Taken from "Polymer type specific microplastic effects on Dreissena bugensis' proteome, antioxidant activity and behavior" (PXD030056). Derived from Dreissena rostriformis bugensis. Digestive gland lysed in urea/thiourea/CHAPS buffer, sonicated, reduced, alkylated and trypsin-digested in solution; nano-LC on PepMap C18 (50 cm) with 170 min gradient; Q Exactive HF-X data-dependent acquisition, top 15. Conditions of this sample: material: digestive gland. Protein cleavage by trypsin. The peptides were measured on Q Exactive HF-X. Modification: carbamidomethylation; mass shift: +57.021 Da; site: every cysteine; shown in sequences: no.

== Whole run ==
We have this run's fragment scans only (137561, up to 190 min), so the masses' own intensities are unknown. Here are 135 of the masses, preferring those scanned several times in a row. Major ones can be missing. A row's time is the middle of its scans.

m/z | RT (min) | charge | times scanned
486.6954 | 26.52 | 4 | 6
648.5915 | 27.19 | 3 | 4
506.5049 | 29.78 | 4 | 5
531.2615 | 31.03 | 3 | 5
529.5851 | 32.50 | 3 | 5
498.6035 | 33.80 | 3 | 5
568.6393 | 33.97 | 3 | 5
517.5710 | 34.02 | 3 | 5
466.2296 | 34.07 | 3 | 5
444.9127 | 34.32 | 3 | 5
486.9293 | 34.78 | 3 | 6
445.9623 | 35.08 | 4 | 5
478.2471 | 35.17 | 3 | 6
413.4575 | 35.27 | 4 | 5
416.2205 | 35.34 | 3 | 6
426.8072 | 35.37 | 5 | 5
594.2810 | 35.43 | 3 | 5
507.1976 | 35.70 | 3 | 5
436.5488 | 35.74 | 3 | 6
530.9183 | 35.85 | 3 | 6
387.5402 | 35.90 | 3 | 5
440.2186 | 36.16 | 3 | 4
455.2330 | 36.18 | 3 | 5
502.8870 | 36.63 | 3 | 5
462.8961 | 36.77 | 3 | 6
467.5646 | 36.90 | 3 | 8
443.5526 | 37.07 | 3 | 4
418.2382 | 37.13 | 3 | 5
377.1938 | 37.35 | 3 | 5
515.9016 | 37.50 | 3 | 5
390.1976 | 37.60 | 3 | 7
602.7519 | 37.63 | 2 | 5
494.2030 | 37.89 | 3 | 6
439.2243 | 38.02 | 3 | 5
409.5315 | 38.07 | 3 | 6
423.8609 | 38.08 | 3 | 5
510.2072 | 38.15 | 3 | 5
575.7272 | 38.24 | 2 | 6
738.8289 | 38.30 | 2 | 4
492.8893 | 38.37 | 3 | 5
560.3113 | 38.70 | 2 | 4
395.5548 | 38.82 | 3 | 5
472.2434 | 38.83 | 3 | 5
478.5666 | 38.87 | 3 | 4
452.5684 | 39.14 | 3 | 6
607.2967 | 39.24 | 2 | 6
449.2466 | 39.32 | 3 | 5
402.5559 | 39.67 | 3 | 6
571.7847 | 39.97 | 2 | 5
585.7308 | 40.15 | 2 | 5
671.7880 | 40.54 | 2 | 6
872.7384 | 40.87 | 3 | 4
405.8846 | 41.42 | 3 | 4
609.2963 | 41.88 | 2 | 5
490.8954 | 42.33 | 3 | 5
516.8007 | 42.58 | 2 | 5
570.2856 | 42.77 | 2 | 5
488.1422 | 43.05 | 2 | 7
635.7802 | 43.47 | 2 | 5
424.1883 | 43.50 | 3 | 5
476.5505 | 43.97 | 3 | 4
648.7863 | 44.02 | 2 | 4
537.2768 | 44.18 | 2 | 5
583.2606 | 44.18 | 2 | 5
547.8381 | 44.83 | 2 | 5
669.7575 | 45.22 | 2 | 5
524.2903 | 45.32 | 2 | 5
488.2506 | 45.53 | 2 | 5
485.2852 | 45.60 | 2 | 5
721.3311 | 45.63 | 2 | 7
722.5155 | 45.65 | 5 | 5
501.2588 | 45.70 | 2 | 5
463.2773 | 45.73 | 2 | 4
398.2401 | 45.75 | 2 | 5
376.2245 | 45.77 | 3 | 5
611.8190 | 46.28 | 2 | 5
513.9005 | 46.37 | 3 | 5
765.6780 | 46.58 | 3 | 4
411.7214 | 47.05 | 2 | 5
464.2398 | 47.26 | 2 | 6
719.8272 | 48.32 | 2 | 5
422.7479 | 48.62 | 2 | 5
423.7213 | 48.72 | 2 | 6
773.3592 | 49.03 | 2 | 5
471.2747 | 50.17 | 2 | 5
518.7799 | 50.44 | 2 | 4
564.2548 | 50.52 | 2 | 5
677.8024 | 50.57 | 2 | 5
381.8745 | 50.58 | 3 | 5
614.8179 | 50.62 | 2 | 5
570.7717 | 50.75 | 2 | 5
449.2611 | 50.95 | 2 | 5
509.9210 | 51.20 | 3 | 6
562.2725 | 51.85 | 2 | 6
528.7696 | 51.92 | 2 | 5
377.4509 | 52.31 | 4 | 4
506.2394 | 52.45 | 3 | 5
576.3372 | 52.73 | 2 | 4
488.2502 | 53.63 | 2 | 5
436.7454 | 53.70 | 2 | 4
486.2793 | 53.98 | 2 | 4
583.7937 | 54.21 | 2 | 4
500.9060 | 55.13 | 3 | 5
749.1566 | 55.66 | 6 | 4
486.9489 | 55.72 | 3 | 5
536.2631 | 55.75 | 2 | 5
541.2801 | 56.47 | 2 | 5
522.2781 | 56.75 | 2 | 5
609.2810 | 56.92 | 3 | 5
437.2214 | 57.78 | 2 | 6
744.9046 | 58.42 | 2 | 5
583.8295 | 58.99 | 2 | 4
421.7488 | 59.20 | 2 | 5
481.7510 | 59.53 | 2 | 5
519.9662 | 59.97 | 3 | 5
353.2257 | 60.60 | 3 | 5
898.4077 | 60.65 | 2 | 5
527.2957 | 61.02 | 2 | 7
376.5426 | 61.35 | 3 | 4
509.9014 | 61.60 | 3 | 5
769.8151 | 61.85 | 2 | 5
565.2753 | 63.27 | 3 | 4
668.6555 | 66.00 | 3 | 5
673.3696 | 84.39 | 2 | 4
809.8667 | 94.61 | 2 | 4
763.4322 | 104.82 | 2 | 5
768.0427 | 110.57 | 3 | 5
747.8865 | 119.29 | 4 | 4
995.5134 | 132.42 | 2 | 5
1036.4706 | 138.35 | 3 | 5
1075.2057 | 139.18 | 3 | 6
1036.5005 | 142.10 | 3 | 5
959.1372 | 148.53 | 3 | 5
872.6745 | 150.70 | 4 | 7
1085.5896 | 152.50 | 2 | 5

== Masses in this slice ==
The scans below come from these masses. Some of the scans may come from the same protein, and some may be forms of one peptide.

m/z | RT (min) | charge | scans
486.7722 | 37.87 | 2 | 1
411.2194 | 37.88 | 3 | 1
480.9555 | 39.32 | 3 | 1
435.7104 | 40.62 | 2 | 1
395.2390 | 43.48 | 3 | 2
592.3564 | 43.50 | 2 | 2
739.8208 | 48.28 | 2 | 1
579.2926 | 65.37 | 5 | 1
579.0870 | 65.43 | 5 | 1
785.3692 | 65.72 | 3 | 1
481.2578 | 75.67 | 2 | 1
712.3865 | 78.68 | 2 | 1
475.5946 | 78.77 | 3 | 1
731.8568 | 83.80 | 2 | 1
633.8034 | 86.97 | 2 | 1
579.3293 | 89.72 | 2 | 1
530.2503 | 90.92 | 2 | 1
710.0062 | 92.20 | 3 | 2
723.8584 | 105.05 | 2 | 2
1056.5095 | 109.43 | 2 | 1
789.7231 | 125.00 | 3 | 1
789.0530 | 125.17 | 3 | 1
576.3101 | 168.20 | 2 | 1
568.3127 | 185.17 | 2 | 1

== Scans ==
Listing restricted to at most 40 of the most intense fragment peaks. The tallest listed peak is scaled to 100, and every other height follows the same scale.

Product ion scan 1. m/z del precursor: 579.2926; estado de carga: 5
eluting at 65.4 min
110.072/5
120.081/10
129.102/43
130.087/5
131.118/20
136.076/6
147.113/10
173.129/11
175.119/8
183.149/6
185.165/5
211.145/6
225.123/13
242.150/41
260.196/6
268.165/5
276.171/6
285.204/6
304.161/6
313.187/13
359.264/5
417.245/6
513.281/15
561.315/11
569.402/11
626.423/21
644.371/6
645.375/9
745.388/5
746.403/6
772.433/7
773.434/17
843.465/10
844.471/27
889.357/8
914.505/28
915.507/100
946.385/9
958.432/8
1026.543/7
Peptide candidates:
1) KFPICDGSHNKHNEDTGDNVGPLVLK as its M+1 isotope [weak]
From: CDGSH iron-sulfur domain-containing protein 2 homologue (DPMN_024054, A0A9D4LNE3, Dreissena polymorpha), if the peptide is right
Marked peaks: y1-H2O (129.10) | y6 (626.42) | y5 (569.40) | imm(F) (120.08) | y1 (147.11) | y5^2+ (285.20) | y2 (260.20) | b2 (276.17) | imm(H) (110.07) | y1-NH3 (130.09) | y3 (359.26)

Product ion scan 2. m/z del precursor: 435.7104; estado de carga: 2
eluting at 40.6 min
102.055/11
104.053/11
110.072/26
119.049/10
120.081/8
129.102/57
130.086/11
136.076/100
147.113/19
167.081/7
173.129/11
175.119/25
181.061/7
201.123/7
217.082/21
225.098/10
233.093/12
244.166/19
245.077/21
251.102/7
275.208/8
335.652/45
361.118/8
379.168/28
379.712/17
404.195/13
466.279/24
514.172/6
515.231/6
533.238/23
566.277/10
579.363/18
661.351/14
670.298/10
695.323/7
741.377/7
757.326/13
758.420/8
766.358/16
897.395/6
Peptide candidates:
1) ESHCLPK [moderate]
From: Mab-21-like HhH/H2TH-like domain-containing protein (DPMN_102961, A0A9D4H717, Dreissena polymorpha), if the peptide is right
Marked peaks: y1-H2O (129.10) | imm(H) (110.07) | b2 (217.08) | y2 (244.17) | y1 (147.11) | y1-NH3 (130.09) | a1 (102.06) | y6 (741.38) | b4 (514.17)
Probably co-isolated: YDEMAECMKK (3+), giving y2 (275.21) | y4 (566.28) | y5 (695.32) | y6 (766.36) | y7 (897.40)

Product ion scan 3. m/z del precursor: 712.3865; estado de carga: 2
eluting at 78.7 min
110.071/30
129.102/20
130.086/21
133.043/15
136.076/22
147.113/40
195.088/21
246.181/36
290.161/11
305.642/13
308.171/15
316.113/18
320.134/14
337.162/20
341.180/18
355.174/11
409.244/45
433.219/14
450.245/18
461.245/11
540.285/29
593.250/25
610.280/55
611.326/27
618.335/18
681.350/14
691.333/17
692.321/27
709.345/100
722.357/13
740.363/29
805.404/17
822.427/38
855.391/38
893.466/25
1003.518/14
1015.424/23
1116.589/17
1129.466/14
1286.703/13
Peptide candidates:
1) HGILSQVLDQSAR [strong]
From: Programmed cell death protein 5 (DPMN_173088, A0A9D4E3J4, Dreissena polymorpha)
Marked peaks: imm(H) (110.07) | b2 (195.09) | b6-H2O (618.34) | y10 (1116.59) | b3 (308.17) | y9 (1003.52) | y12 (1286.70) | b3-H2O (290.16) | y4 (461.25)
Probably co-isolated: QAHLCVLANNCDEAMYVK (3+), giving y1 (147.11) | y2 (246.18) | b3 (337.16) | y3 (409.24) | b4 (450.25) | y4 (540.29) | b6 (709.35) | y6 (740.36) | b7 (822.43) | y7 (855.39) | b8 (893.47) | y8 (1015.42) | y9 (1129.47)

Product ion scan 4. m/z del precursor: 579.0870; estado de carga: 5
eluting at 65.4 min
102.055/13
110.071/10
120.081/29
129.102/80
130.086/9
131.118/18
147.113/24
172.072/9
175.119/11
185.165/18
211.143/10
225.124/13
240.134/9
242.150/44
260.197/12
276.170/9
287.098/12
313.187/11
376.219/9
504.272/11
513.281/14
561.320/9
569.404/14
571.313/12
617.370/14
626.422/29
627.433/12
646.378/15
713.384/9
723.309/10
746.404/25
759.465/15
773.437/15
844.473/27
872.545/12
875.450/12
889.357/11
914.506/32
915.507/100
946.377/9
Peptide candidates:
1) KFPICDGSHNKHNEDTGDNVGPLVLK [weak]
From: CDGSH iron-sulfur domain-containing protein 2 homologue (DPMN_024054, A0A9D4LNE3, Dreissena polymorpha), if the peptide is right
Marked peaks: y1-H2O (129.10) | y6 (626.42) | imm(F) (120.08) | y1 (147.11) | y5 (569.40) | imm(E) (102.06) | y2 (260.20) | imm(H) (110.07) | y1-NH3 (130.09) | b2 (276.17)
Probably co-isolated: NGDLIEELKK (2+), giving b2 (172.07) | b3 (287.10) | y5 (646.38) | y6 (759.47) | y7 (872.55)

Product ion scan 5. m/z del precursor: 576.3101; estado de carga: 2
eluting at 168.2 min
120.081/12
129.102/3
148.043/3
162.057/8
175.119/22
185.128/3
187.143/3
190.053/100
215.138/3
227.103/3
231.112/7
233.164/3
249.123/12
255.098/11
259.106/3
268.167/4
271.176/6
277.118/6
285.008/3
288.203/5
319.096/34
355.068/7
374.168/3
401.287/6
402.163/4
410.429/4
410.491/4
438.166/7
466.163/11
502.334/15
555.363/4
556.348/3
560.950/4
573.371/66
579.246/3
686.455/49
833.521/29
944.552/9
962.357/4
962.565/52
Peptide candidates:
1) (ac)-M(ox)EFIATLIR [very strong]
From: CDGSH iron-sulfur domain-containing protein 2 homologue (DPMN_024054, A0A9D4LNE3, Dreissena polymorpha)
Marked peaks: b1 (190.05) | y5 (573.37) | y8 (962.57) | y6 (686.46) | b2 (319.10) | y7 (833.52) | y1 (175.12) | y4 (502.33) | imm(F) (120.08) | internal EF-CO (249.12) | b3 (466.16) | b2-CH4SO (255.10) | y8-H2O (944.55) | a1 (162.06) | a3 (438.17) | y3 (401.29) | y2-NH3 (271.18) | internal EF (277.12) | y2 (288.20) | y5-H2O (555.36) | b3-CH4SO (402.16) | internal EF-H2O (259.11) | b4 (579.25) | internal IA (185.13) | internal TL-CO (187.14) | y5-NH3 (556.35) | internal TL (215.14)

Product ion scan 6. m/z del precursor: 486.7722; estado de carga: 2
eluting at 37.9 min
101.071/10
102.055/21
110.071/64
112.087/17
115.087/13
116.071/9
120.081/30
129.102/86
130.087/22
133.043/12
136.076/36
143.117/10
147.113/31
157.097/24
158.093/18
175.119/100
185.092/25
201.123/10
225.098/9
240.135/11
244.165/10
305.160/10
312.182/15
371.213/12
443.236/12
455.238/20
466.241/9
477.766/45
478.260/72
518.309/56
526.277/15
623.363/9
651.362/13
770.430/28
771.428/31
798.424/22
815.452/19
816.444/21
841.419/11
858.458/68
Peptide candidates:
1) PSNRPVFR [strong]
From: Uncharacterized protein (DPMN_151798, A0A9D4FGB7, Dreissena polymorpha)
Marked peaks: y1 (175.12) | precursor-NH3^2+ (478.26) | y7-NH3 (858.46) | y4 (518.31) | precursor-H2O^2+ (477.77) | y6-NH3 (771.43) | imm(F) (120.08) | a7 (770.43) | b2 (185.09) | a2 (157.10) | b7 (798.42) | b4 (455.24) | y1-NH3 (158.09) | imm(R-NH3) (112.09) | b6 (651.36) | y2-NH3 (305.16) | a6 (623.36)

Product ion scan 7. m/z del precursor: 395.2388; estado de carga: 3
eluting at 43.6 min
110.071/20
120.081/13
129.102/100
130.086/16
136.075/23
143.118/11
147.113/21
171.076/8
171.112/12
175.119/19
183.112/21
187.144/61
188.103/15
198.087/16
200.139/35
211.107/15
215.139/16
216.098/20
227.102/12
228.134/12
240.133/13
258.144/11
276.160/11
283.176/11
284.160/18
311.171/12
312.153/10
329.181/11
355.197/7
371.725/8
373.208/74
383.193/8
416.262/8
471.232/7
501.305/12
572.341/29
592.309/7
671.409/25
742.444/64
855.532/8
Peptide candidates: no reliable match

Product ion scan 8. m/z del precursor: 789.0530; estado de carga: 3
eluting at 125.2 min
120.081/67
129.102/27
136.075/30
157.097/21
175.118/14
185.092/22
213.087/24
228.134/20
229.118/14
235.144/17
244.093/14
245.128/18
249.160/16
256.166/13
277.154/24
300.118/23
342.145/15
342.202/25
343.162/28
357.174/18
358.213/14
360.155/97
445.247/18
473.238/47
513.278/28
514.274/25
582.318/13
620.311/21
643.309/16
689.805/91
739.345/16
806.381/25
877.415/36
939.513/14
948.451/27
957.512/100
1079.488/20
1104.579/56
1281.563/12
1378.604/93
Peptide candidates:
1) GVVQDLIYVPSDMAAYEHTTR [very strong]
From: Uncharacterized protein (DPMN_151798, A0A9D4FGB7, Dreissena polymorpha)
Marked peaks: y12 (1378.60) | y12^2+ (689.81) | y7 (877.42) | imm(Y) (136.08) | internal VQD (343.16) | a2 (129.10) | y8 (948.45) | internal DLI (342.20) | y4 (514.27) | y6 (806.38) | internal PSD (300.12) | b2 (157.10) | y9 (1079.49) | internal QDL (357.17) | y13^2+ (739.35) | y5 (643.31) | y1 (175.12) | b3 (256.17) | y11 (1281.56)
Probably co-isolated: DPFLFPSFIHTQK (2+), giving b2 (213.09) | b3 (360.16) | b4 (473.24) | y4 (513.28) | b5 (620.31) | y8 (957.51) | y9 (1104.58)

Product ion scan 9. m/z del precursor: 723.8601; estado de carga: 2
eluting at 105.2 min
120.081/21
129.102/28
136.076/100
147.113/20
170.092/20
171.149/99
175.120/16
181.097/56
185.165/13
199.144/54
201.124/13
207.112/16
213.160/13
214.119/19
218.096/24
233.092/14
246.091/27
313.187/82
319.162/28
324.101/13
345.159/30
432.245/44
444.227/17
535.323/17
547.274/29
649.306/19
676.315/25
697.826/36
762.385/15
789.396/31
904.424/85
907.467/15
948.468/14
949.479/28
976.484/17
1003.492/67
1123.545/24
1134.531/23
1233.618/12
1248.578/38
Peptide candidates:
1) VVNMVDIEDLGDK [very strong]
From: CDGSH iron-sulfur domain-containing protein 2 homologue (DPMN_024054, A0A9D4LNE3, Dreissena polymorpha)
Marked peaks: a2 (171.15) | y8 (904.42) | b3 (313.19) | y9 (1003.49) | b2 (199.14) | y4 (432.25) | y11 (1248.58) | y7 (789.40) | internal VNM (345.16) | y5 (547.27) | y3 (319.16) | y1-H2O (129.10) | internal NM (246.09) | y6 (676.32) | internal NM-CO (218.10) | y10 (1134.53) | y1 (147.11) | internal VN (214.12) | b4 (444.23)

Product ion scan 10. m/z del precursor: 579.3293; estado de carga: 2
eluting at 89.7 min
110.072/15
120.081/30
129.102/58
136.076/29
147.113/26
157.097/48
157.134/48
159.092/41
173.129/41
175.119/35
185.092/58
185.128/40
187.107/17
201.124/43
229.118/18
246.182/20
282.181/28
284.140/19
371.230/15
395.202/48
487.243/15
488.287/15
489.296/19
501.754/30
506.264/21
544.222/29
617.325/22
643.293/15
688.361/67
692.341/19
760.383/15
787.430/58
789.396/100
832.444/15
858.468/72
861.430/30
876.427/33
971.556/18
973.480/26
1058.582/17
Peptide candidates:
1) VSIAVAEELAR [very strong]
From: Amidase domain-containing protein (DPMN_053262, A0A9D4HQJ6, Dreissena polymorpha)
Marked peaks: y8 (858.47) | y6 (688.36) | y7 (787.43) | y1 (175.12) | b3-H2O (282.18) | y5 (617.33) | y9 (971.56) | b2 (187.11) | y10 (1058.58) | y4 (488.29) | b4 (371.23)

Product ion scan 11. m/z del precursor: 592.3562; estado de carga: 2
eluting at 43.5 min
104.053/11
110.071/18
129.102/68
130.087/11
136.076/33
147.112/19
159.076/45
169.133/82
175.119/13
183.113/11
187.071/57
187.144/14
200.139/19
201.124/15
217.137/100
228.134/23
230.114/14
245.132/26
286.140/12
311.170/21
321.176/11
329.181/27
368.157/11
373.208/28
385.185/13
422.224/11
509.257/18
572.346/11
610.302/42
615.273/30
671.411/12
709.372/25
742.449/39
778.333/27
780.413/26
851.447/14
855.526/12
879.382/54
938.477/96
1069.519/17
Peptide candidates: unidentified

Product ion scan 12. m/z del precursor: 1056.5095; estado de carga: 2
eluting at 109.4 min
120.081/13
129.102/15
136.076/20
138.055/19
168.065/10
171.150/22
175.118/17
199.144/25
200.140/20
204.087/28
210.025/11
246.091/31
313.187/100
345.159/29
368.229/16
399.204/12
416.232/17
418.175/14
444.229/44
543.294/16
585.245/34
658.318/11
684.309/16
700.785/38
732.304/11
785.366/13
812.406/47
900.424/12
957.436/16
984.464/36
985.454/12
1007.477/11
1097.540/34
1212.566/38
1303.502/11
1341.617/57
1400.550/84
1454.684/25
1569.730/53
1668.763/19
Against scan 9, this peptide measures about 665.30 Da heavier. Recurring here: scan 9's b2, b3 and b4. Shifted by that mass: that scan's y1 to 812.41 (y6 here), y3 to 984.46 (y8 here), y4 to 1097.54 (y9 here), y5 to 1212.57 (y10 here), y6 to 1341.62 (y11 here).
Peptide candidates:
1) VVNMVDIEDLGDKVSYCR [very strong]
From: CDGSH iron-sulfur domain-containing protein 2 homologue (DPMN_024054, A0A9D4LNE3, Dreissena polymorpha)
Marked peaks: b3 (313.19) | y11 (1341.62) | y13 (1569.73) | y6 (812.41) | b4 (444.23) | y10 (1212.57) | y8 (984.46) | y4 (585.25) | y9 (1097.54) | internal NM (246.09) | internal VNM (345.16) | b2 (199.14) | y12 (1454.68) | a2 (171.15) | imm(Y) (136.08) | y14 (1668.76) | y1 (175.12) | a4 (416.23) | b5 (543.29) | y5 (684.31) | y16^2+ (957.44) | y13^2+ (785.37) | y15^2+ (900.42) | b6 (658.32)

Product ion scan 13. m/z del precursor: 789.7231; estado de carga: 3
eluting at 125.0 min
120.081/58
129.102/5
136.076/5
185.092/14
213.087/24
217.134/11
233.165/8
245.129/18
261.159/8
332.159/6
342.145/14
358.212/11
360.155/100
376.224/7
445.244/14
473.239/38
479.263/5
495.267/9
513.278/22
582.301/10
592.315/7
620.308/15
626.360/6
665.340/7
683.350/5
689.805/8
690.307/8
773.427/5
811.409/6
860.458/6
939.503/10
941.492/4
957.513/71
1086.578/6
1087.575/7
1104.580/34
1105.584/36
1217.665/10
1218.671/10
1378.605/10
Peptide candidates:
1) GVVQDLIYVPSDMAAYEHTTR as its M+2 isotope [very weak]
From: Uncharacterized protein (DPMN_151798, A0A9D4FGB7, Dreissena polymorpha), if the peptide is right
Marked peaks: y12 (1378.61) | y12^2+ 13C (690.31) | y12^2+ (689.81) | imm(Y) (136.08) | a2 (129.10)

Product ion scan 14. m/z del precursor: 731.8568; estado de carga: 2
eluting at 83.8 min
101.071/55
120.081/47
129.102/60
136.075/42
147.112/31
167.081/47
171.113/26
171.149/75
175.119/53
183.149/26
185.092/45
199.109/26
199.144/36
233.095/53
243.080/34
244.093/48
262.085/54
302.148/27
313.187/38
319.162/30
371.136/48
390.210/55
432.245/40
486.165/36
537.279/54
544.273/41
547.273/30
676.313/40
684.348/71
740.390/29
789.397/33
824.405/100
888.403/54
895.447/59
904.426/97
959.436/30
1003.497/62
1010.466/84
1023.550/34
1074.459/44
Compared with scan 9, the neutral mass is about 15.99 Da heavier. Shared peaks include scan 9's y1, y3, y4, y5, y6, y7, y8 and y9.
Peptide candidates:
1) VVNM(ox)VDIEDLGDK [very strong]
From: CDGSH iron-sulfur domain-containing protein 2 homologue (DPMN_024054, A0A9D4LNE3, Dreissena polymorpha)
Marked peaks: y8 (904.43) | a2 (171.15) | y9 (1003.50) | y1-H2O (129.10) | y6 (676.31) | y4 (432.25) | b3 (313.19) | b2 (199.14) | y7 (789.40) | y1 (147.11) | y5 (547.27) | y3 (319.16)
Probably co-isolated: EMQDAGM(ox)FFTNR (2+), giving y1 (175.12) | y3 (390.21) | y4 (537.28) | y5 (684.35) | y7 (888.40) | y8 (959.44) | y9 (1074.46)

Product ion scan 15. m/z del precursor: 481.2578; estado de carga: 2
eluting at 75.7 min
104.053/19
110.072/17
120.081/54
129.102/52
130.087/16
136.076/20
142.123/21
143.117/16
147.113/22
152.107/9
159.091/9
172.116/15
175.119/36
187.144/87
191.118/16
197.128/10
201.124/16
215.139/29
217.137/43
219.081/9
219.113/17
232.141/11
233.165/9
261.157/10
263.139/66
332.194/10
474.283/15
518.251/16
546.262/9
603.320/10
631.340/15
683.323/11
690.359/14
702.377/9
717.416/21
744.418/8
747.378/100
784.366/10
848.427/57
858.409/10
Peptide candidates:
1) LTGSEWLR [very strong]
From: CDGSH iron-sulfur domain-containing protein 2 homologue (DPMN_024054, A0A9D4LNE3, Dreissena polymorpha)
Marked peaks: y6 (747.38) | a2 (187.14) | y7 (848.43) | y1 (175.12) | b2 (215.14) | y3 (474.28) | y5 (690.36) | b2-H2O (197.13) | y4 (603.32) | imm(W) (159.09)

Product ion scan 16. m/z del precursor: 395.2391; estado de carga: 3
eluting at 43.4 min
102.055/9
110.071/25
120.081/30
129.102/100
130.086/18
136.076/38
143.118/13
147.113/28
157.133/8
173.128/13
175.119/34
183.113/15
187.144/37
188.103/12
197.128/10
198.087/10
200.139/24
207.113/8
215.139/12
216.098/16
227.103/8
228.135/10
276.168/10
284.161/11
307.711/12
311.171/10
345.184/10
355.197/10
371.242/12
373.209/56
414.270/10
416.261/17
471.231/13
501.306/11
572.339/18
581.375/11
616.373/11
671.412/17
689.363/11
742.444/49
Peptide candidates: unknown

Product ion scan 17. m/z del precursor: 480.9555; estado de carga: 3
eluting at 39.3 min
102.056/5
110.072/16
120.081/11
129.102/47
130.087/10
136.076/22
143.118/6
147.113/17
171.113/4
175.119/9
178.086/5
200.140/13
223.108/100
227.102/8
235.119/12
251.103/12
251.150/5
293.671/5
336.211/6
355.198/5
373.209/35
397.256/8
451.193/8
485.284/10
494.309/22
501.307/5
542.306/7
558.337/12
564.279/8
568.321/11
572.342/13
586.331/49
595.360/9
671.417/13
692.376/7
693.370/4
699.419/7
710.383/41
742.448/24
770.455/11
Peptide candidates: no reliable match

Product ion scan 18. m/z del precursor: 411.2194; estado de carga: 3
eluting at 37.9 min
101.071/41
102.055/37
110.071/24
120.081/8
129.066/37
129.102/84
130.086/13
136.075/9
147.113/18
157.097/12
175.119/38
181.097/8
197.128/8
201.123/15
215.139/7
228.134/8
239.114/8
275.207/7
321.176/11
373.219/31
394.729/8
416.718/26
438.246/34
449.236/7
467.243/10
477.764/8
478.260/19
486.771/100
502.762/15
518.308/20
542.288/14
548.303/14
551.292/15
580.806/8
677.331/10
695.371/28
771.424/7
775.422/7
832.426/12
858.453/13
Peptide candidates:
1) GAEPSNRPVFR as its M+2 isotope [very strong]
From: Uncharacterized protein (DPMN_151798, A0A9D4FGB7, Dreissena polymorpha)
Marked peaks: y8^2+ (486.77) | a2 (101.07) | y1 (175.12) | b2 (129.07) | imm(E) (102.06) | y7^2+ (438.25) | y4 (518.31) | y8-NH3^2+ (478.26) | y9^2+ (551.29) | y9-H2O^2+ (542.29) | y7-NH3 (858.45) | internal PV (197.13) | imm(F) (120.08) | y8-H2O^2+ (477.76) | y6^2+ (394.73) | y6-NH3 (771.42)

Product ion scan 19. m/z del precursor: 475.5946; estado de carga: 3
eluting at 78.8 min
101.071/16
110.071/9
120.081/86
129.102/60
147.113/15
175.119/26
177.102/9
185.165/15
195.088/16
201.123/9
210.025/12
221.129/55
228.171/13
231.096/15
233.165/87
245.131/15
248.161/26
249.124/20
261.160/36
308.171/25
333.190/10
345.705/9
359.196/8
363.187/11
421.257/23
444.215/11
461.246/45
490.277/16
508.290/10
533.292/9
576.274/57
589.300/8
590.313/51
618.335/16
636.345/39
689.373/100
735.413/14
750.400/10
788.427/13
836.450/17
Peptide candidates:
1) HGILSQVLDQSAR as its M+1 isotope [very strong]
From: Programmed cell death protein 5 (DPMN_173088, A0A9D4E3J4, Dreissena polymorpha)
Marked peaks: y5 (576.27) | y4 (461.25) | b6 (636.35) | y1 (175.12) | b3 (308.17) | b4 (421.26) | b2 (195.09) | b5-H2O (490.28) | b6-H2O (618.34) | imm(Q) (101.07) | b7 (735.41) | y7 (788.43) | y4-NH3 (444.22) | y3 (333.19) | b5 (508.29) | imm(H) (110.07)

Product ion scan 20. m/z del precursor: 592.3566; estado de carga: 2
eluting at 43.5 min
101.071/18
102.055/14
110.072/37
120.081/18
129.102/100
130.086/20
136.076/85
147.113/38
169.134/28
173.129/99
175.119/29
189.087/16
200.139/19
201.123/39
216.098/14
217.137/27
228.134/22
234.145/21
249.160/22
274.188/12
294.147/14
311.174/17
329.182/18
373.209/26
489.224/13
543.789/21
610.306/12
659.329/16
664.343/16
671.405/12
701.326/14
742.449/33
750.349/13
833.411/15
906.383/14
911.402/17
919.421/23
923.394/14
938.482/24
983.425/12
Peptide candidates: not identified

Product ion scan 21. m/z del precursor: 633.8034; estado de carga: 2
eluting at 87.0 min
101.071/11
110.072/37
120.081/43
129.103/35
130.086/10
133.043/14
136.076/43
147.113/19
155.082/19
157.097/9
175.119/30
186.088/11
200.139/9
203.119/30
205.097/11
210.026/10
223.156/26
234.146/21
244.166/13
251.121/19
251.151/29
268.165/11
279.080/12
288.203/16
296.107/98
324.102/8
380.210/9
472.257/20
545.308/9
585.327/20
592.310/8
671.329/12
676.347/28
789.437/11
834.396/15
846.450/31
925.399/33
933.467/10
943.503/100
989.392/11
Peptide candidates:
1) CYPGIMQEIR [very strong]
From: Peptidase C45 hydrolase domain-containing protein (DPMN_079919, A0A9D3YT03, Dreissena polymorpha)
Marked peaks: y8 (943.50) | a2 (296.11) | imm(Y) (136.08) | y7 (846.45) | y1 (175.12) | y5 (676.35) | y8^2+ (472.26) | internal PG (155.08) | y2 (288.20) | a1 (133.04) | imm(Q) (101.07) | internal PGI (268.17) | y6 (789.44) | y4 (545.31) | b2 (324.10)

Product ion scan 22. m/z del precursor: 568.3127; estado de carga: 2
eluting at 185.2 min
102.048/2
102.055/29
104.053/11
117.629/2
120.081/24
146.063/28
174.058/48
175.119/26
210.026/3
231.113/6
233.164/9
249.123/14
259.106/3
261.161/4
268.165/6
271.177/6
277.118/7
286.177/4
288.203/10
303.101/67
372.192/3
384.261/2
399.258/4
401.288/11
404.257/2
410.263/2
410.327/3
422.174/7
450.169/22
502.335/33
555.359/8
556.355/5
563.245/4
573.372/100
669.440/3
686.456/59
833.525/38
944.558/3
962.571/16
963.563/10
Relative to scan 5, this peptide measures about 15.99 Da lighter. Shared peaks include scan 5's y1, y2, y3, y4, y5, y6, y7 and y8. Shifted by that mass: scan 5's b1 to 174.06, b2 to 303.10, b3 to 450.17.
Peptide candidates:
1) (ac)-MEFIATLIR [very strong]
From: CDGSH iron-sulfur domain-containing protein 2 homologue (DPMN_024054, A0A9D4LNE3, Dreissena polymorpha)
Marked peaks: y5 (573.37) | b2 (303.10) | y6 (686.46) | b1 (174.06) | y7 (833.53) | y4 (502.34) | imm(E) (102.06) | a1 (146.06) | y1 (175.12) | imm(F) (120.08) | b3 (450.17) | y8 (962.57) | internal EF-CO (249.12) | imm(M) (104.05) | y3 (401.29) | y2 (288.20) | internal FI-CO (233.16) | y5-H2O (555.36) | internal EF (277.12) | a3 (422.17) | internal IAT-H2O (268.17) | y2-NH3 (271.18) | internal IAT (286.18) | internal FI (261.16) | internal IATL (399.26) | y8-H2O (944.56) | internal EF-H2O (259.11) | y3-NH3 (384.26)

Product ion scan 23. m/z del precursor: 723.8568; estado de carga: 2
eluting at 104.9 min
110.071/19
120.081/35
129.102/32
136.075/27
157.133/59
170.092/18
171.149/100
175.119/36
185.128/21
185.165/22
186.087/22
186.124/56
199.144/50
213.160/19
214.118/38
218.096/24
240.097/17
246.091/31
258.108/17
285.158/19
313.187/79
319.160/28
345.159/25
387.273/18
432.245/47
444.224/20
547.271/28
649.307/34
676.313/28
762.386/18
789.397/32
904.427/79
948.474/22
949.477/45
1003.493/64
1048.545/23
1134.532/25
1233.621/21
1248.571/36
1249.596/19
The same precursor as scan 9 and at about the same time. Shared peaks include that scan's y4, y5, y6, y7, y8, y9, y10 and y11.
Peptide candidates:
1) VVNMVDIEDLGDK [very strong]
From: CDGSH iron-sulfur domain-containing protein 2 homologue (DPMN_024054, A0A9D4LNE3, Dreissena polymorpha)
Marked peaks: a2 (171.15) | y8 (904.43) | b3 (313.19) | y9 (1003.49) | internal VN-CO (186.12) | b2 (199.14) | y4 (432.25) | internal VN (214.12) | y11 (1248.57) | y7 (789.40) | y1-H2O (129.10) | internal NM (246.09) | y5 (547.27) | y6 (676.31) | y3 (319.16) | internal VNM (345.16) | y10 (1134.53) | internal NM-CO (218.10) | b4 (444.22)

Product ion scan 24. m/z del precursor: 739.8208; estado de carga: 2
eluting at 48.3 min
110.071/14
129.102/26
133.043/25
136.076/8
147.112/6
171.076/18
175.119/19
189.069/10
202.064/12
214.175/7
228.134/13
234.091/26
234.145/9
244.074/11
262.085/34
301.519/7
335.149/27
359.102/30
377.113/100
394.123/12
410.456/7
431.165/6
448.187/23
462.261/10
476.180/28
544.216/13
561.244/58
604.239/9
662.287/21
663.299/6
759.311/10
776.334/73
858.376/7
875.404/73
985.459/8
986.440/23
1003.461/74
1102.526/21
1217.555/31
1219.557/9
Peptide candidates:
1) CTDVQVNTPECR [very strong]
From: Peptidase C45 hydrolase domain-containing protein (DPMN_079919, A0A9D3YT03, Dreissena polymorpha)
Marked peaks: b3 (377.11) | y8 (1003.46) | y6 (776.33) | y7 (875.40) | y4 (561.24) | b2 (262.09) | y10 (1217.56) | b3-H2O (359.10) | b4 (476.18) | y2 (335.15) | a2 (234.09) | a1 (133.04) | y8-NH3 (986.44) | a4 (448.19) | y9 (1102.53) | y5 (662.29) | y1 (175.12) | internal VQ (228.13) | y4-NH3 (544.22) | b2-H2O (244.07) | y6-NH3 (759.31) | b5 (604.24) | y8-H2O (985.46) | y7-NH3 (858.38)

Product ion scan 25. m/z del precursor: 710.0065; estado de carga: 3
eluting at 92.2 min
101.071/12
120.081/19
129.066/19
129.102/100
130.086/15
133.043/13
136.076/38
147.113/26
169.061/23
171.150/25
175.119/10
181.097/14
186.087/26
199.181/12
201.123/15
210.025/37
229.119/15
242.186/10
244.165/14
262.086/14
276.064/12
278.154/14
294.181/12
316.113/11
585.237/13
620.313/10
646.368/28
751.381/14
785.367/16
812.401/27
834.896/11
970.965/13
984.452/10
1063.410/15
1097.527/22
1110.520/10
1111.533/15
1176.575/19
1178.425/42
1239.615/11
Relative to scan 12, this peptide measures about 15.99 Da heavier. Recurring here: scan 12's y1, y4, y6, y8, y9 and y13^2+.
Peptide candidates:
1) VVNM(ox)VDIEDLGDKVSYCR [strong]
From: CDGSH iron-sulfur domain-containing protein 2 homologue (DPMN_024054, A0A9D4LNE3, Dreissena polymorpha)
Marked peaks: imm(Y) (136.08) | y6 (812.40) | a2 (171.15) | y9 (1097.53) | y13^2+ (785.37) | y4 (585.24) | imm(C(cam)) (133.04) | y14^2+ (834.90) | y8 (984.45) | y1 (175.12)

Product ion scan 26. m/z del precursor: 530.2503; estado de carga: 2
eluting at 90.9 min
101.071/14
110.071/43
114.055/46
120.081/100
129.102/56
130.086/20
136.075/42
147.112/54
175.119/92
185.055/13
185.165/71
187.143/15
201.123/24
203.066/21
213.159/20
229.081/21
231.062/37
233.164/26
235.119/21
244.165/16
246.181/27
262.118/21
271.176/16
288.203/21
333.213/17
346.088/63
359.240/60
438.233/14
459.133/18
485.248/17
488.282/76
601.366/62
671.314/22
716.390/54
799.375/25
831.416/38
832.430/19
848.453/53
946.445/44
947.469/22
Peptide candidates:
1) (ac)-ADDDLEAIR [very strong]
From: Programmed cell death protein 5 (DPMN_173088, A0A9D4E3J4, Dreissena polymorpha)
Marked peaks: y1 (175.12) | y4 (488.28) | internal DDD (346.09) | y5 (601.37) | y3 (359.24) | y6 (716.39) | b1 (114.06) | y8 (946.45) | y7 (831.42) | y2 (288.20) | b2 (229.08) | b4 (459.13) | y2-NH3 (271.18)

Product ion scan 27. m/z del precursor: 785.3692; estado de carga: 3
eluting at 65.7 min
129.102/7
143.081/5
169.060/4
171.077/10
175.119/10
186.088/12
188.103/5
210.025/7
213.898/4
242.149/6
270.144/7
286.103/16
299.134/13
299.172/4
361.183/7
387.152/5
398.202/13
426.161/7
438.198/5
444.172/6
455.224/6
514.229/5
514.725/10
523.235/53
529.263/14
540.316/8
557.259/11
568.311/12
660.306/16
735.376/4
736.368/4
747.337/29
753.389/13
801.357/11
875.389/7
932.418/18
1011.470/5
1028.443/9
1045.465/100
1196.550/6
Peptide candidates:
1) GQP(ox)GVQGLP(ox)GDTGLP(ox)GQSGNQGER [moderate]
From: Uncharacterized protein (DPMN_151798, A0A9D4FGB7, Dreissena polymorpha), if the peptide is right
Marked peaks: y10 (1045.47) | y10^2+ (523.24) | y7 (747.34) | y9 (932.42) | internal P(ox)GD (286.10) | y6 (660.31) | b8 (753.39) | internal QP(ox)GV (398.20) | b3 (299.13) | internal P(ox)GVQGL (568.31) | b2 (186.09) | internal P(ox)GDTGL (557.26) | y16^2+ (801.36) | y1 (175.12) | y10-NH3^2+ (514.73) | internal P(ox)G (171.08) | y10-NH3 (1028.44) | internal P(ox)GV (270.14) | y3 (361.18) | y8 (875.39) | b5 (455.22) | b13 (1196.55) | internal P(ox)GDTG (444.17) | y8^2+ (438.20) | y10-H2O^2+ (514.23) | internal P(ox)G-CO (143.08) | internal P(ox)GDT (387.15) | b2-NH3 (169.06) | b8-H2O (735.38) | internal QGL (299.17) | b8-NH3 (736.37)

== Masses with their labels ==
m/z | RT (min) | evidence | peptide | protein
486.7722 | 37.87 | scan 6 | PSNRPVFR | Uncharacterized protein (A0A9D4FGB7)
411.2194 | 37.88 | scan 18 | GAEPSNRPVFR as its M+2 isotope | Uncharacterized protein (A0A9D4FGB7)
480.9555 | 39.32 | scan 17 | unlabelled | -
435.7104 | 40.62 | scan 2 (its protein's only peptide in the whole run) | ESHCLPK (uncertain) | Mab-21-like HhH/H2TH-like domain-containing protein (A0A9D4H717), if the peptide is right (rests on one peptide)
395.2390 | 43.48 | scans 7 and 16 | unlabelled | -
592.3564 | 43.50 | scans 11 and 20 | unlabelled | -
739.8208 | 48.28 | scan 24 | CTDVQVNTPECR | Peptidase C45 hydrolase domain-containing protein (A0A9D3YT03)
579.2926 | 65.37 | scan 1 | KFPICDGSHNKHNEDTGDNVGPLVLK as its M+1 isotope (uncertain) | CDGSH iron-sulfur domain-containing protein 2 homologue (A0A9D4LNE3), if the peptide is right
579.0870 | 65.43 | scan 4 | KFPICDGSHNKHNEDTGDNVGPLVLK (uncertain) | CDGSH iron-sulfur domain-containing protein 2 homologue (A0A9D4LNE3), if the peptide is right
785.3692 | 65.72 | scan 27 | GQP(ox)GVQGLP(ox)GDTGLP(ox)GQSGNQGER (uncertain) | Uncharacterized protein (A0A9D4FGB7), if the peptide is right
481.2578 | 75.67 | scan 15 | LTGSEWLR | CDGSH iron-sulfur domain-containing protein 2 homologue (A0A9D4LNE3)
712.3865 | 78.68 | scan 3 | HGILSQVLDQSAR | Programmed cell death protein 5 (A0A9D4E3J4)
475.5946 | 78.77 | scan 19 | HGILSQVLDQSAR as its M+1 isotope | Programmed cell death protein 5 (A0A9D4E3J4)
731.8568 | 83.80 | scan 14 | VVNM(ox)VDIEDLGDK | CDGSH iron-sulfur domain-containing protein 2 homologue (A0A9D4LNE3)
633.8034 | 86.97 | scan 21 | CYPGIMQEIR | Peptidase C45 hydrolase domain-containing protein (A0A9D3YT03)
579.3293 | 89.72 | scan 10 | VSIAVAEELAR | Amidase domain-containing protein (A0A9D4HQJ6)
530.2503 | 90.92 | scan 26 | (ac)-ADDDLEAIR | Programmed cell death protein 5 (A0A9D4E3J4)
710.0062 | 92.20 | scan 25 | VVNM(ox)VDIEDLGDKVSYCR | CDGSH iron-sulfur domain-containing protein 2 homologue (A0A9D4LNE3)
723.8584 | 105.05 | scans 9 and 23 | VVNMVDIEDLGDK | CDGSH iron-sulfur domain-containing protein 2 homologue (A0A9D4LNE3)
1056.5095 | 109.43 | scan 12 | VVNMVDIEDLGDKVSYCR | CDGSH iron-sulfur domain-containing protein 2 homologue (A0A9D4LNE3)
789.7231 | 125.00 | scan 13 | GVVQDLIYVPSDMAAYEHTTR as its M+2 isotope (only a guess) | Uncharacterized protein (A0A9D4FGB7), if the peptide is right
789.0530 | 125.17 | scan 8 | GVVQDLIYVPSDMAAYEHTTR | Uncharacterized protein (A0A9D4FGB7)
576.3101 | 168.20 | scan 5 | (ac)-M(ox)EFIATLIR | CDGSH iron-sulfur domain-containing protein 2 homologue (A0A9D4LNE3)
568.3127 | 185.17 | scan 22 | (ac)-MEFIATLIR | CDGSH iron-sulfur domain-containing protein 2 homologue (A0A9D4LNE3)

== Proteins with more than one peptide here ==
- Scans 3, 19 and 26: 2 peptides of Programmed cell death protein 5 (DPMN_173088, A0A9D4E3J4, Dreissena polymorpha). These scans cover residues 2-10 and 44-56 of its 126 residues.
- Scans 5, 9, 12, 14, 15, 22, 23 and 25: 4 peptides of CDGSH iron-sulfur domain-containing protein 2 homologue (DPMN_024054, A0A9D4LNE3, Dreissena polymorpha). These scans cover residues 1-9, 31-38 and 80-97 of its 137 residues. Scans 1 and 4 may belong here too.
- Scans 6, 8 and 18: 3 peptides of Uncharacterized protein (DPMN_151798, A0A9D4FGB7, Dreissena polymorpha). These scans cover residues 46-56 and 218-238 of its 1064 residues. Scans 13 and 27 may belong here too.
- Scans 21 and 24: 2 peptides of Peptidase C45 hydrolase domain-containing protein (DPMN_079919, A0A9D3YT03, Dreissena polymorpha). These scans cover residues 63-72 and 115-126 of its 394 residues.